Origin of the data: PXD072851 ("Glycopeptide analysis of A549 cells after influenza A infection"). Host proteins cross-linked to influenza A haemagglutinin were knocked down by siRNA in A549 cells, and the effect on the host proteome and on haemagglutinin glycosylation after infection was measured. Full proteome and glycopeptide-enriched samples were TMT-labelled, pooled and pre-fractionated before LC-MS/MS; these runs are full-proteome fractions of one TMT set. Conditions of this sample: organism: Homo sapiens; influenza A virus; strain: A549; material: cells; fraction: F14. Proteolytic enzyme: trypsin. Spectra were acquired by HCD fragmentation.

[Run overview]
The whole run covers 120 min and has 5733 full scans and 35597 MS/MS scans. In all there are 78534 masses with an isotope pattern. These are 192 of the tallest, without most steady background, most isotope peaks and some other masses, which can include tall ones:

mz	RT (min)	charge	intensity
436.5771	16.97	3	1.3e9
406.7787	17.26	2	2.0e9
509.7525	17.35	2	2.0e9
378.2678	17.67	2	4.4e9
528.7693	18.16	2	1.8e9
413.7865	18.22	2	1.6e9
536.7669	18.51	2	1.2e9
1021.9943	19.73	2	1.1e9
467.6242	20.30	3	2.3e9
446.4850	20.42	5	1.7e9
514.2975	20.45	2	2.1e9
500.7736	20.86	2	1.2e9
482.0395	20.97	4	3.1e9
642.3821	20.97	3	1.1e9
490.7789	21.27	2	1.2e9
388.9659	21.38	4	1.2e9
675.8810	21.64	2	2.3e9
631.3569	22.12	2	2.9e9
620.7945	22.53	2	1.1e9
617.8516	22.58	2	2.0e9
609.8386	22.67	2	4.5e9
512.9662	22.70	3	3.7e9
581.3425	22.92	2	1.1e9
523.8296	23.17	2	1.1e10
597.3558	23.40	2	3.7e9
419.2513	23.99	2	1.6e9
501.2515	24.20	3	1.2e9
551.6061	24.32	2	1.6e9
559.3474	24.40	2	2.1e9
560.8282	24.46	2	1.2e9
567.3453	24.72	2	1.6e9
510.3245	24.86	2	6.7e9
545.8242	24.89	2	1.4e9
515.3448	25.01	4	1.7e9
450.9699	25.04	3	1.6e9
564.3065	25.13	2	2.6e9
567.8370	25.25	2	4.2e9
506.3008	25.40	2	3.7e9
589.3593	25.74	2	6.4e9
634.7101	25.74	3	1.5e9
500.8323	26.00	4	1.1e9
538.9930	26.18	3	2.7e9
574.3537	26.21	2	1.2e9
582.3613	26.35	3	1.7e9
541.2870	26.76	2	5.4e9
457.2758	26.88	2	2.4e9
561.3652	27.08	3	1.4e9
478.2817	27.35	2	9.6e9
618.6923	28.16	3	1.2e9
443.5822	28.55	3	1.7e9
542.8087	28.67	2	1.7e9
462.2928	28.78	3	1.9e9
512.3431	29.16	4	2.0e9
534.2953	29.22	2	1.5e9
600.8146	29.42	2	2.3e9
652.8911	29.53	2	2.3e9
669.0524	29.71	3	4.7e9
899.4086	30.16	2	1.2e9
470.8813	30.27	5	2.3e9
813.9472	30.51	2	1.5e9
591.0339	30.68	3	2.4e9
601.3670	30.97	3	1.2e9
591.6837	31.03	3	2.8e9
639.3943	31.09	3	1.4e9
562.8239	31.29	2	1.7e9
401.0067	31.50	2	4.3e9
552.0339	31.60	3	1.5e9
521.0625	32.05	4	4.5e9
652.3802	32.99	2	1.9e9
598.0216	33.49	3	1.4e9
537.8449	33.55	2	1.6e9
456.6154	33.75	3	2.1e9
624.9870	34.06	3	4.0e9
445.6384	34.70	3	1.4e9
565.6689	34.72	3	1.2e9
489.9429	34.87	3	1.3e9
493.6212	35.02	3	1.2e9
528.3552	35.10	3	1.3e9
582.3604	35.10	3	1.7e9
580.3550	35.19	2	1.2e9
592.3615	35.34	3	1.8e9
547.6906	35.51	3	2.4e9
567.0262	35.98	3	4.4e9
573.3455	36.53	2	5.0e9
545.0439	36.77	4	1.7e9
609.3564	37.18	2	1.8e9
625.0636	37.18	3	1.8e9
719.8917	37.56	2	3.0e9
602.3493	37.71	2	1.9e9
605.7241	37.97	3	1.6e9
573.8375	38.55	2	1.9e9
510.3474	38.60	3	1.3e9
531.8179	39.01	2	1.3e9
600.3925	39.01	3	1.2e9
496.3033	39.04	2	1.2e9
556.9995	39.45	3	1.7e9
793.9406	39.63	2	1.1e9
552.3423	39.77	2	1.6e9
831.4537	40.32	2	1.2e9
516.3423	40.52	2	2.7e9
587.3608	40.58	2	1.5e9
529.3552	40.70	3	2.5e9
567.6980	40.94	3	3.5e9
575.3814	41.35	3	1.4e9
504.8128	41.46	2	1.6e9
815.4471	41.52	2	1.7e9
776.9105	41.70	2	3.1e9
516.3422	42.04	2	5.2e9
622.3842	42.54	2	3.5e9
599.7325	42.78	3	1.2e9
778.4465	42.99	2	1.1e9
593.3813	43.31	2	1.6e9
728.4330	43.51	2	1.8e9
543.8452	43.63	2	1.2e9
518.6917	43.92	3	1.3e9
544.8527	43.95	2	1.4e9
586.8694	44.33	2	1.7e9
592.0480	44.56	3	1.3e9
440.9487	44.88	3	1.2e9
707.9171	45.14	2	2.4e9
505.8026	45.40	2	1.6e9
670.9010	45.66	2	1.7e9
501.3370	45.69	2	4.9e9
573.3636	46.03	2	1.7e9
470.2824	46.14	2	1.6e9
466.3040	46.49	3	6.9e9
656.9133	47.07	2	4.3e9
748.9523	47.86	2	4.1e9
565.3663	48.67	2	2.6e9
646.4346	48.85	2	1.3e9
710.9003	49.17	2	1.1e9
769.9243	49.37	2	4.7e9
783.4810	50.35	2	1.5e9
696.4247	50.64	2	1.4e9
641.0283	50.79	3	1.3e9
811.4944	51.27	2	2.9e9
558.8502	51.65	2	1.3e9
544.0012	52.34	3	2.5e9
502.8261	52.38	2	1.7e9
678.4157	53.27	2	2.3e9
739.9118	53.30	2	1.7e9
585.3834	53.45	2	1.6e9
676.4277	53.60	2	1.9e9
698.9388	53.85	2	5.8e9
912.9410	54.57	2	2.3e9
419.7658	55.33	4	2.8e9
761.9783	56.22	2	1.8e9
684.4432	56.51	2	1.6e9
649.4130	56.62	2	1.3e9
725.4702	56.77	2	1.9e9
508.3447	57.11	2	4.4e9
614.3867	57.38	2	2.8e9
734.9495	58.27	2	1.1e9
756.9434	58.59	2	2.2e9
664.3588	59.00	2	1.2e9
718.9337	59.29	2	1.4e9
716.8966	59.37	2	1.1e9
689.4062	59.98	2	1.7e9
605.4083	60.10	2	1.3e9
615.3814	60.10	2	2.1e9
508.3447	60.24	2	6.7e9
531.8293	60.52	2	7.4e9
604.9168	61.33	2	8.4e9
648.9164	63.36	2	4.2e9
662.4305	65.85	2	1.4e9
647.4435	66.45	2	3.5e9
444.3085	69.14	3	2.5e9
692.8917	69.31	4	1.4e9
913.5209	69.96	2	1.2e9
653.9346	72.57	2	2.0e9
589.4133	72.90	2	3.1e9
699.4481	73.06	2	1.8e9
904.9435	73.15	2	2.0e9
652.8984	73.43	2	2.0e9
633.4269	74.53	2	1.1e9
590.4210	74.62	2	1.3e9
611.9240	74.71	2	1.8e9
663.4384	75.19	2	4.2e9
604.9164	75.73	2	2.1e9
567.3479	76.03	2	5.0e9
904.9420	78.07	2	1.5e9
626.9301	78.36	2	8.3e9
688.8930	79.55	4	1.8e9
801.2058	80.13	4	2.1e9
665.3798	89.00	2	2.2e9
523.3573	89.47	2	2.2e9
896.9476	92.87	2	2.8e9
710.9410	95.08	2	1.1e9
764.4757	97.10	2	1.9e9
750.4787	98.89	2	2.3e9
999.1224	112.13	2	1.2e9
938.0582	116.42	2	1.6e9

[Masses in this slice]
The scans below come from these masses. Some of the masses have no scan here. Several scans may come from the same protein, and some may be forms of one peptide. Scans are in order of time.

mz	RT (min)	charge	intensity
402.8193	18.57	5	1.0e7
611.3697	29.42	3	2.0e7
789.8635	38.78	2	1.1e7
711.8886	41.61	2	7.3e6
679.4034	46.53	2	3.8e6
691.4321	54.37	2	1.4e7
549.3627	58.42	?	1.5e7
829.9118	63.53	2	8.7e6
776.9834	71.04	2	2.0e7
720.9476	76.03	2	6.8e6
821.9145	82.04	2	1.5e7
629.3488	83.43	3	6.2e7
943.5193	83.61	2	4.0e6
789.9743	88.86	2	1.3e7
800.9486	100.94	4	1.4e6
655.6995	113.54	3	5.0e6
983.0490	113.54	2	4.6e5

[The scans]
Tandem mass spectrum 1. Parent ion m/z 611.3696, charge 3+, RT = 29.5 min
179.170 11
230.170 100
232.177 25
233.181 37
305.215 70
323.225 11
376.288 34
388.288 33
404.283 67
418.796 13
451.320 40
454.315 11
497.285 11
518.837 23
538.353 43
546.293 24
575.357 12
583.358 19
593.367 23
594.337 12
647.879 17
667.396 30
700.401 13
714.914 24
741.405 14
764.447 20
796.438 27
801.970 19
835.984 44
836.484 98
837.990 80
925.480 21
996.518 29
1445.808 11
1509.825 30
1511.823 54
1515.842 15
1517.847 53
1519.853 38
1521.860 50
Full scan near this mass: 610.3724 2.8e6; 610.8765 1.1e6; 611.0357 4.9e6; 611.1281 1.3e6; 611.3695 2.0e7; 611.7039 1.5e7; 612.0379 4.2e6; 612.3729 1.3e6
Fragment assignments: 451.32: y1 +K[TMTpro], 538.35: y2 +S, 667.40: y3 +E, 796.44: y4 +E, 925.48: y5 +E, 996.52: y6 +A, 714.91: y7^2+ +K[TMTpro], 404.28: b1 +[TMTpro]-V, 418.80: b2^2+ +K[TMTpro], 454.32: b3^2+ +A, 518.84: b4^2+ +E, 583.36: b5^2+ +E, 647.88: b6^2+ +E, 376.29: a1, 305.22: whole tag
Candidate: [TMTpro]-VK[TMTpro]AEEESK[TMTpro] (confidence 99%)

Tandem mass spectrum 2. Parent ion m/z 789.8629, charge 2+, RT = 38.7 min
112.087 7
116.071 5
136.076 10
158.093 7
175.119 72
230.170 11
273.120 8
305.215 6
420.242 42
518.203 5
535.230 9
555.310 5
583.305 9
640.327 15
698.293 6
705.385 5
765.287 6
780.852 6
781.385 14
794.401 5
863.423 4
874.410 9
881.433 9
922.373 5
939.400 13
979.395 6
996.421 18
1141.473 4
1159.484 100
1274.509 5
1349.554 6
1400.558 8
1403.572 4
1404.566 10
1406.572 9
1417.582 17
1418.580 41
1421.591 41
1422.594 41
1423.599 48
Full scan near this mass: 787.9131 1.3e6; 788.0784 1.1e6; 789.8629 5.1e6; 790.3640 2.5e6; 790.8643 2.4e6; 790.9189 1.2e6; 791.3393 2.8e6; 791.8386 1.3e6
Fragment assignments: 175.12: y1 +R, 535.23: y5, 698.29: y6 +Y, 939.40: y9 +PGS, 996.42: y10 +G, 1159.48: y11 +Y, 420.24: b1 +[TMTpro]-D, 583.31: b2 +Y, 640.33: b3 +G, 794.40: b5 +PG, 881.43: b6 +S, 158.09: y1-NH3, 273.12: y2-NH3, 518.20: y5-NH3, 922.37: y9-NH3, 979.40: y10-NH3, 1141.47: y11-H2O, 863.42: b6-H2O, 555.31: a2, 780.85: prec-H2O^2+, 112.09: imm(R-NH3), 136.08: imm(Y), 305.22: whole tag
Candidate: [TMTpro]-DYGPGSYGGMDR (confidence 99%)

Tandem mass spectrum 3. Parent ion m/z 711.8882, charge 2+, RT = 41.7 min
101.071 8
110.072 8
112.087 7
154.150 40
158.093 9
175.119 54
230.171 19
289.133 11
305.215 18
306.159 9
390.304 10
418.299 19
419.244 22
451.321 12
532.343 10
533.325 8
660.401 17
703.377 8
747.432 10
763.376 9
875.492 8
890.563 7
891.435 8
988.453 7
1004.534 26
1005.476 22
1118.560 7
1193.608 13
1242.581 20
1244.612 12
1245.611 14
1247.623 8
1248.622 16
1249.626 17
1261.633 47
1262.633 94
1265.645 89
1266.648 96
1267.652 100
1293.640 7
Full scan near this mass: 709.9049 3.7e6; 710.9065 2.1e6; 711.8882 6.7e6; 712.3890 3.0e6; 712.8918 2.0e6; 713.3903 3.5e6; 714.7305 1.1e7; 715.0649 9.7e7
Fragment assignments: 175.12: y1 +R, 306.16: y2 +M, 419.24: y3 +I, 763.38: y6 +SQE, 891.44: y7 +Q, 1005.48: y8 +N, 418.30: b1 +[TMTpro]-L, 532.34: b2 +N, 660.40: b3 +Q, 747.43: b4 +S, 875.49: b5 +Q, 1004.53: b6 +E, 158.09: y1-NH3, 289.13: y2-NH3, 988.45: y8-NH3, 390.30: a1, 703.38: prec-NH3^2+, 101.07: imm(Q), 112.09: imm(R-NH3), 305.22: whole tag
Candidate: [TMTpro]-LNQSQEIMR (confidence 99%)

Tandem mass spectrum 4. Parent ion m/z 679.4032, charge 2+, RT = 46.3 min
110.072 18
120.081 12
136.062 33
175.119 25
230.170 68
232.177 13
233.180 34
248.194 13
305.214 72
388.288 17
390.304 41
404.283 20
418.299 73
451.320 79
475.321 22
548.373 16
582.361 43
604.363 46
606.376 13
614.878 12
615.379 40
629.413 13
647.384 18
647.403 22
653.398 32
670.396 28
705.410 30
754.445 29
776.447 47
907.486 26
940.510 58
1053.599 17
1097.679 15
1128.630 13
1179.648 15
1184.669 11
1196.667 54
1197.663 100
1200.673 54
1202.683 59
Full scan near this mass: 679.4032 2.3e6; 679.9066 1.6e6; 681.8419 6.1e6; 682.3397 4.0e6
Fragment assignments: 451.32: y1 +K[TMTpro], 582.36: y2 +M, 653.40: y3 +A, 754.45: y4 +T, 940.51: y6 +GE, 418.30: b1 +[TMTpro]-I, 475.32: b2 +G, 604.36: b3 +E, 705.41: b4 +T, 776.45: b5 +A, 907.49: b6 +M, 390.30: a1, 670.40: prec-H2O^2+, 305.21: whole tag
Candidate: [TMTpro]-IGETAMK[TMTpro] (confidence 99%)

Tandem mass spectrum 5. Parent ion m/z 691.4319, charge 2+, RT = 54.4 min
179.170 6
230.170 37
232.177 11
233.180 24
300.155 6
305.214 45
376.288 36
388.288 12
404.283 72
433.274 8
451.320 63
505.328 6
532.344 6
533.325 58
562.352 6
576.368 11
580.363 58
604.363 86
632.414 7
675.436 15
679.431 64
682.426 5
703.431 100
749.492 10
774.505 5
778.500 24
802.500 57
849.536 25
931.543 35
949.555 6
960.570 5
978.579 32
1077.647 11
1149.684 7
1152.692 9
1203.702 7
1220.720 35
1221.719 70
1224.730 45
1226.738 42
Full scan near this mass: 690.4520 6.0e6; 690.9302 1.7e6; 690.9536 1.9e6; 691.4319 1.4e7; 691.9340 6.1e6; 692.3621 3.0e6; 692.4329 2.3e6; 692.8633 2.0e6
Fragment assignments: 451.32: y1 +K[TMTpro], 580.36: y2 +E, 679.43: y3 +V, 778.50: y4 +V, 849.54: y5 +A, 978.58: y6 +E, 404.28: b1 +[TMTpro]-V, 533.33: b2 +E, 604.36: b3 +A, 703.43: b4 +V, 802.50: b5 +V, 931.54: b6 +E, 562.35: y2-H2O, 960.57: y6-H2O, 376.29: a1, 505.33: a2, 576.37: a3, 675.44: a4, 774.51: a5, 682.43: prec-H2O^2+, 300.16: int(EAV), 305.21: whole tag
Candidate: [TMTpro]-VEAVVEK[TMTpro] (confidence 99%)

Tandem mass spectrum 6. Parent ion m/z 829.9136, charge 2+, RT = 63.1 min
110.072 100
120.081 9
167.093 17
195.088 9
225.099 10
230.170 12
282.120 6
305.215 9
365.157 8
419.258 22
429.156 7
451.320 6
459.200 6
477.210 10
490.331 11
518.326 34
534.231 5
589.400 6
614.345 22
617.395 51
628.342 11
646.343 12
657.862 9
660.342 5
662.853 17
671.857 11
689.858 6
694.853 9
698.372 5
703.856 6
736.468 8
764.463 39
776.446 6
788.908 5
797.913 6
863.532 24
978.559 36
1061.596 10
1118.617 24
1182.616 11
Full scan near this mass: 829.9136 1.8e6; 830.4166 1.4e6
Fragment assignments: 477.21: y4, 534.23: y5 +G, 419.26: b1 +[TMTpro]-N, 518.33: b2 +V, 617.40: b3 +V, 764.46: b4 +F, 863.53: b5 +V, 978.56: b6 +D, 1182.62: b8 +M[Oxidation]G, 660.34: b9^2+ +H, 703.86: b10^2+ +S, 459.20: y4-H2O, 1061.60: b7-CH4SO, 1118.62: b8-CH4SO, 694.85: b10-H2O^2+, 490.33: a2, 589.40: a3, 736.47: a4, 797.91: prec-CH4SO^2+, 167.09: int(GH-CO), 195.09: int(GH), 225.10: int(HS), 282.12: int(GHS), 429.16: int(M[Oxidation]GHS), 110.07: imm(H), 120.08: imm(F), 305.22: whole tag
Candidate: [TMTpro]-NVVFVDM[Oxidation]GHSAY (confidence 99%)

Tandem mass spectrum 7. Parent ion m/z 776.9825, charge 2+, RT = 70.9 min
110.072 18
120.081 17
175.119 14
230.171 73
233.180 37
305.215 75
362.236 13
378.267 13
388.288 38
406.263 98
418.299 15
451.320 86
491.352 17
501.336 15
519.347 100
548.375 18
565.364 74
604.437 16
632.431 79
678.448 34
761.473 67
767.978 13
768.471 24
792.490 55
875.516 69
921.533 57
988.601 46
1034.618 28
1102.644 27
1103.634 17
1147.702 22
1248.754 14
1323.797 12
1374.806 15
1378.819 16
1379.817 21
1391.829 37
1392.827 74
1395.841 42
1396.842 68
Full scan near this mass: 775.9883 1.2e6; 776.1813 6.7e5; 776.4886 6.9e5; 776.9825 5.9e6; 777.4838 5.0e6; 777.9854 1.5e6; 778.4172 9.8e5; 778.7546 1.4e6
Fragment assignments: 451.32: y1 +K[TMTpro], 565.36: y2 +N, 678.45: y3 +L, 792.49: y4 +N, 921.53: y5 +E, 1034.62: y6 +I, 1147.70: y7 +L, 406.26: b1 +[TMTpro]-T, 519.35: b2 +L, 632.43: b3 +I, 761.47: b4 +E, 875.52: b5 +N, 988.60: b6 +L, 1102.64: b7 +N, 501.34: b2-H2O, 378.27: a1, 491.35: a2, 604.44: a3, 767.98: prec-H2O^2+, 768.47: prec-NH3^2+, 305.22: whole tag
Candidate: [TMTpro]-TLIENLNK[TMTpro] (confidence 99%)

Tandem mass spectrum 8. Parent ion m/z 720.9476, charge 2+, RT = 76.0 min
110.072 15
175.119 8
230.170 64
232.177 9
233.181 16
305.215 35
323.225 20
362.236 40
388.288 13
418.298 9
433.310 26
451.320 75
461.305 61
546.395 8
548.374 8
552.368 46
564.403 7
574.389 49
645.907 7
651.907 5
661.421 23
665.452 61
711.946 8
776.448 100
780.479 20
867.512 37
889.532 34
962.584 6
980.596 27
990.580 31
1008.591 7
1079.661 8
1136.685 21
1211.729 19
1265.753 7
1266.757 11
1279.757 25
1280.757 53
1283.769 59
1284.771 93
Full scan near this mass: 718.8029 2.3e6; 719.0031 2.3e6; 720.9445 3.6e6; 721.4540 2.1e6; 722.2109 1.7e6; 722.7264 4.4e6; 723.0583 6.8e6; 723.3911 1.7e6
Fragment assignments: 451.32: y1 +K[TMTpro], 552.37: y2 +T, 665.45: y3 +L, 780.48: y4 +D, 867.51: y5 +S, 980.60: y6 +L, 1079.66: y7 +V, 362.24: b1 +[TMTpro]-G, 461.31: b2 +V, 574.39: b3 +L, 661.42: b4 +S, 776.45: b5 +D, 889.53: b6 +L, 990.58: b7 +T, 962.58: y6-H2O, 433.31: a2, 546.40: a3, 711.95: prec-H2O^2+, 305.22: whole tag
Candidate: [TMTpro]-GVLSDLTK[TMTpro] (confidence 99%)

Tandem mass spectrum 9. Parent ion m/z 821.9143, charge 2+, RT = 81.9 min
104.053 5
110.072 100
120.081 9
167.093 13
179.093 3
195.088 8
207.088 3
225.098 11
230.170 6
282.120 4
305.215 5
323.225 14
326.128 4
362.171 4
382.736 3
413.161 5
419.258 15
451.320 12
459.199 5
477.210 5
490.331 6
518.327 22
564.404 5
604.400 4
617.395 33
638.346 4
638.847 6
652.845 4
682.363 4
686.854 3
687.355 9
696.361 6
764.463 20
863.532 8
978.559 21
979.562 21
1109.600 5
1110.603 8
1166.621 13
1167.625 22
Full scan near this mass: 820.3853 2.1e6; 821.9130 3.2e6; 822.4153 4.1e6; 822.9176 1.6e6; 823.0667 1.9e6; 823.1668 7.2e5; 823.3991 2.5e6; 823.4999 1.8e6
Against scan 6, the neutral mass is about 16.00 Da lighter. Shared peaks include scan 6's b1, b2, b3, b4, b5, b6 and y4. Shifted by that mass: scan 6's b8 to 1166.62.
Fragment assignments: 477.21: y4, 419.26: b1 +[TMTpro]-N, 518.33: b2 +V, 617.40: b3 +V, 764.46: b4 +F, 863.53: b5 +V, 978.56: b6 +D, 1109.60: b7 +M, 1166.62: b8 +G, 459.20: y4-H2O, 686.85: b10-H2O^2+, 490.33: a2, 167.09: int(GH-CO), 195.09: int(GH), 207.09: int(HS-H2O), 225.10: int(HS), 282.12: int(GHS), 326.13: int(MGH), 362.17: int(FVD), 413.16: int(MGHS), 104.05: imm(M), 110.07: imm(H), 120.08: imm(F), 305.22: whole tag, 979.56: b6 13C
Candidate: [TMTpro]-NVVFVDMGHSAY (confidence 99%)

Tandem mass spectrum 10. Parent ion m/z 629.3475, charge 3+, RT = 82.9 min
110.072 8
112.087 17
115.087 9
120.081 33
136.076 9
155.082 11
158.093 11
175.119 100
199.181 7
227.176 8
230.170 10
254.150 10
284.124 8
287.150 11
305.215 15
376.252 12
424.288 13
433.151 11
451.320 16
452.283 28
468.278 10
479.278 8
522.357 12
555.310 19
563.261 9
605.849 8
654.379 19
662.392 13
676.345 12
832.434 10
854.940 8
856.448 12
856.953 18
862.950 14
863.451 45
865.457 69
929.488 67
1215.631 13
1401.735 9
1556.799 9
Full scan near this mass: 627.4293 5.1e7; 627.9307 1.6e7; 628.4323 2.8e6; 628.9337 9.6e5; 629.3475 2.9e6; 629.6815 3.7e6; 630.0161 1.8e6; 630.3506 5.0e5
Fragment assignments: 175.12: y1 +R, 563.26: y4 +LC[Carbamidomethyl]D, 676.35: y5 +L, 832.43: y7 +GV, 929.49: y8 +P, 468.28: b1 +[TMTpro]-Y, 555.31: b2 +S, 654.38: b3 +V, 479.28: b5^2+ +FR, 605.85: b8^2+ +PGV, 662.39: b9^2+ +L, 158.09: y1-NH3, 433.15: y3-NH3, 1215.63: y10-NH3, 1401.74: y12-NH3, 155.08: int(PG), 199.18: int(LL-CO), 227.18: int(LL), 254.15: int(PGV), 112.09: imm(R-NH3), 120.08: imm(F), 136.08: imm(Y), 305.22: whole tag
Candidate: [TMTpro]-YSVFRPGVLLC[Carbamidomethyl]DR (confidence 99%)

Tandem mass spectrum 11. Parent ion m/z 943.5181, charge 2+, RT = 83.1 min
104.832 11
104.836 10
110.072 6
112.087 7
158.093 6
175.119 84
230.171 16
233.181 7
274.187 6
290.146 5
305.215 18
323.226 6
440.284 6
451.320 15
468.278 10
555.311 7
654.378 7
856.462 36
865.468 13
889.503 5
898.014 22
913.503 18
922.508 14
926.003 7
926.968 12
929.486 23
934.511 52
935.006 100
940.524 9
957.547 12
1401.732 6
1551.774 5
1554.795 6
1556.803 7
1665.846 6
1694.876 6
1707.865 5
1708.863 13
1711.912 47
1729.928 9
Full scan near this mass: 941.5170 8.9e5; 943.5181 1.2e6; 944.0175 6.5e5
The same neutral mass as scan 10, in a different charge state and at about the same time. Shared peaks include scan 10's b1, b2, b3, y1 and y8.
Fragment assignments: 175.12: y1 +R, 290.15: y2 +D, 929.49: y8, 468.28: b1 +[TMTpro]-Y, 555.31: b2 +S, 654.38: b3 +V, 957.55: b5 +FR, 1711.91: b12, 856.46: b12^2+, 158.09: y1-NH3, 1401.73: y12-NH3, 940.52: b5-NH3, 1694.88: b12-NH3, 440.28: a1, 934.51: prec-H2O^2+, 935.01: prec-NH3^2+, 112.09: imm(R-NH3), 305.22: whole tag
Candidate: [TMTpro]-YSVFRPGVLLC[Carbamidomethyl]DR (confidence 99%)

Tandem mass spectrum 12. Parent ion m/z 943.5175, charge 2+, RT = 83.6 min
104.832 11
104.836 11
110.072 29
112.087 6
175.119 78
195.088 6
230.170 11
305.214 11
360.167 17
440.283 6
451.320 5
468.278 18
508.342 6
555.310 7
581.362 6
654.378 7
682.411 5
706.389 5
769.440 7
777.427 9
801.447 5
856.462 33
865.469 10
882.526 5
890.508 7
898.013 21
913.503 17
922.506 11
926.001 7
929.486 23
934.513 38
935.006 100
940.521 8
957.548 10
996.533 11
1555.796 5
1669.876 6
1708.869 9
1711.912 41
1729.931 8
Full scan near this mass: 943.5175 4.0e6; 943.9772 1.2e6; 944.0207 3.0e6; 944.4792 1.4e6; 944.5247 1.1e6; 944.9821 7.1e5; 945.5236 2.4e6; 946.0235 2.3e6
The same neutral mass as scan 10, in a different charge state. Shared peaks include that scan's b1, b2, b3, y1 and y8.
Fragment assignments: 175.12: y1 +R, 929.49: y8, 468.28: b1 +[TMTpro]-Y, 555.31: b2 +S, 654.38: b3 +V, 801.45: b4 +F, 957.55: b5 +R, 1711.91: b12, 856.46: b12^2+, 940.52: b5-NH3, 440.28: a1, 934.51: prec-H2O^2+, 935.01: prec-NH3^2+, 112.09: imm(R-NH3), 305.21: whole tag
Candidate: [TMTpro]-YSVFRPGVLLC[Carbamidomethyl]DR (confidence 99%)

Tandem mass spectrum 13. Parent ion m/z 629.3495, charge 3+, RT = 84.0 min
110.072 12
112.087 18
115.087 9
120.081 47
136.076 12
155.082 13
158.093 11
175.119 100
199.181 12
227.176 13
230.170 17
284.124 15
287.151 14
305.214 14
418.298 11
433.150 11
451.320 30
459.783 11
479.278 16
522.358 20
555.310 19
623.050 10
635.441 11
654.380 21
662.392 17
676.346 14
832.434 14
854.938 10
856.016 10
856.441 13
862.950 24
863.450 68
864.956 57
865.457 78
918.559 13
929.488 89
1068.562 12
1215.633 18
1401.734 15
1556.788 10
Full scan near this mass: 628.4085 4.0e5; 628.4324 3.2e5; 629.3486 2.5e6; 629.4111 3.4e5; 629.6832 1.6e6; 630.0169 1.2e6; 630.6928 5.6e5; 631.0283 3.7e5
The same neutral mass as scan 11, at another charge. Recurring here: that scan's b2, b3, y1 and y8.
Fragment assignments: 175.12: y1 +R, 676.35: y5, 832.43: y7 +GV, 929.49: y8 +P, 555.31: b2 +[TMTpro]-YS, 654.38: b3 +V, 479.28: b5^2+ +FR, 662.39: b9^2+, 158.09: y1-NH3, 433.15: y3-NH3, 1068.56: y9-NH3, 1215.63: y10-NH3, 1401.73: y12-NH3, 155.08: int(PG), 199.18: int(LL-CO), 227.18: int(LL), 112.09: imm(R-NH3), 120.08: imm(F), 136.08: imm(Y), 305.21: whole tag
Candidate: [TMTpro]-YSVFRPGVLLC[Carbamidomethyl]DR (confidence 99%)

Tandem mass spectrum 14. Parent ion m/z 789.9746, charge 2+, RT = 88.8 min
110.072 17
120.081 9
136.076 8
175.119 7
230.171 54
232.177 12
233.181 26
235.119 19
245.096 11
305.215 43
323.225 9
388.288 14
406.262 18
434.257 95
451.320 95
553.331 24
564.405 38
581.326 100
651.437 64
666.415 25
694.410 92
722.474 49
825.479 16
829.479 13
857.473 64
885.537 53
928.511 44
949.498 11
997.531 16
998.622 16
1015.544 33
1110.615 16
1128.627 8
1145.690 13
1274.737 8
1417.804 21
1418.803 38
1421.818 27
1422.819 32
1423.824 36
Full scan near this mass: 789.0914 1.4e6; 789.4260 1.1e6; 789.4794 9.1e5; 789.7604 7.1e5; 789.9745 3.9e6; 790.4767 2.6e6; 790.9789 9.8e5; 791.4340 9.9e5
Fragment assignments: 451.32: y1 +K[TMTpro], 564.41: y2 +L, 651.44: y3 +S, 722.47: y4 +A, 885.54: y5 +Y, 998.62: y6 +I, 1145.69: y7 +F, 434.26: b1 +[TMTpro]-E, 581.33: b2 +F, 694.41: b3 +I, 857.47: b4 +Y, 928.51: b5 +A, 1015.54: b6 +S, 1128.63: b7 +L, 997.53: b6-H2O, 1110.62: b7-H2O, 406.26: a1, 553.33: a2, 666.42: a3, 829.48: a4, 120.08: imm(F), 136.08: imm(Y), 305.22: whole tag
Candidate: [TMTpro]-EFIYASLK[TMTpro] (confidence 99%)

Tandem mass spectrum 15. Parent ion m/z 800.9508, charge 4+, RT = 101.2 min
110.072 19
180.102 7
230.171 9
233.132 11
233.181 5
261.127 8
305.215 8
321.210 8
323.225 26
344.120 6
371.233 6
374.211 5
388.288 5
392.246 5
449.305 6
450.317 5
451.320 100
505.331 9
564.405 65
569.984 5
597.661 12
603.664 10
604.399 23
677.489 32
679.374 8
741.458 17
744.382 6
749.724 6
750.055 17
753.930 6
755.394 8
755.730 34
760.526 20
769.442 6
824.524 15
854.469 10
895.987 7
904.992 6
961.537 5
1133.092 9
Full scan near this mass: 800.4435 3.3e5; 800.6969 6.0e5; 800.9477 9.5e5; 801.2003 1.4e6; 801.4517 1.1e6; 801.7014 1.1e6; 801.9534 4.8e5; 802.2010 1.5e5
Fragment assignments: none made
Candidate: no reliable match

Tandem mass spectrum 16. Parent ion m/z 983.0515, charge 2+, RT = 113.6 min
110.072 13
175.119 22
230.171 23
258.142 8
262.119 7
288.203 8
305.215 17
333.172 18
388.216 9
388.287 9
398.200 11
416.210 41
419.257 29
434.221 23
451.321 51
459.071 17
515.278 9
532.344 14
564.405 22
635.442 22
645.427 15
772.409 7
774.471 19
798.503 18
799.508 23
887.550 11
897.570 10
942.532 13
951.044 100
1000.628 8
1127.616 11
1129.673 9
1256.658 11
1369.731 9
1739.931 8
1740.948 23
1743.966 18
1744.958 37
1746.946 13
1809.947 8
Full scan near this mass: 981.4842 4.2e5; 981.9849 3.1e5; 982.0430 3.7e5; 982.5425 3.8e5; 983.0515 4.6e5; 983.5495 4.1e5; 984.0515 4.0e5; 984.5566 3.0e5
Fragment assignments: 175.12: y1 +R, 288.20: y2 +L, 419.26: b1 +[TMTpro]-N, 532.34: b2 +L, 645.43: b3 +L, 774.47: b4 +E, 887.55: b5 +L, 1000.63: b6 +I, 1129.67: b7 +E, 772.41: y6-CH4SO, 1127.62: y9-CH4SO, 1256.66: y10-CH4SO, 951.04: prec-CH4SO^2+, 110.07: imm(H), 305.22: whole tag
Candidate: [TMTpro]-NLLELIEYTHM[Oxidation]LR (confidence 90%)

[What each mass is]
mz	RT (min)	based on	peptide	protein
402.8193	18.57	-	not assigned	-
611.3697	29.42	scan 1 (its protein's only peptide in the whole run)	[TMTpro]-VK[TMTpro]AEEESK[TMTpro]	UPF2 (rests on one peptide)
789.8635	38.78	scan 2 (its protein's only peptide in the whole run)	[TMTpro]-DYGPGSYGGMDR	ZNF326 (rests on one peptide)
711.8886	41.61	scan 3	[TMTpro]-LNQSQEIMR	ATP6V0A2
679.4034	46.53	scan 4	[TMTpro]-IGETAMK[TMTpro]	EXOC6 (or a close relative)
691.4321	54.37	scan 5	[TMTpro]-VEAVVEK[TMTpro]	PNKP
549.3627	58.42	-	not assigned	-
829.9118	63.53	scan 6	[TMTpro]-NVVFVDM[Oxidation]GHSAY	HSPA4
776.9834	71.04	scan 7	[TMTpro]-TLIENLNK[TMTpro]	EDEM3
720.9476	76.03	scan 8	[TMTpro]-GVLSDLTK[TMTpro]	TSPAN14
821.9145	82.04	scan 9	[TMTpro]-NVVFVDMGHSAY	HSPA4
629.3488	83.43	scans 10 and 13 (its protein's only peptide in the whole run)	[TMTpro]-YSVFRPGVLLC[Carbamidomethyl]DR	HTATIP2 (rests on one peptide)
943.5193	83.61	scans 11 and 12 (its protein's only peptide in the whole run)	[TMTpro]-YSVFRPGVLLC[Carbamidomethyl]DR	HTATIP2 (rests on one peptide)
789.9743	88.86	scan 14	[TMTpro]-EFIYASLK[TMTpro]	EXOC6
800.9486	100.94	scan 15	not assigned	-
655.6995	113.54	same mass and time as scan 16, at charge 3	[TMTpro]-NLLELIEYTHM[Oxidation]LR	ATP6V0A2
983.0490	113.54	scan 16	[TMTpro]-NLLELIEYTHM[Oxidation]LR	ATP6V0A2

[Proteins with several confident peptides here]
- Scans 3 and 16: 2 peptides of V-type proton ATPase 116 kDa subunit a 2 (ATP6V0A2, Q9Y487). These scans cover residues 121-133 and 437-445 of its 856 residues.
- Scans 4 and 14: 2 peptides of Exocyst complex component 6 (EXOC6, Q8TAG9). These scans cover residues 214-220 and 494-501 of its 804 residues. 1 of the peptides could also come from a close relative.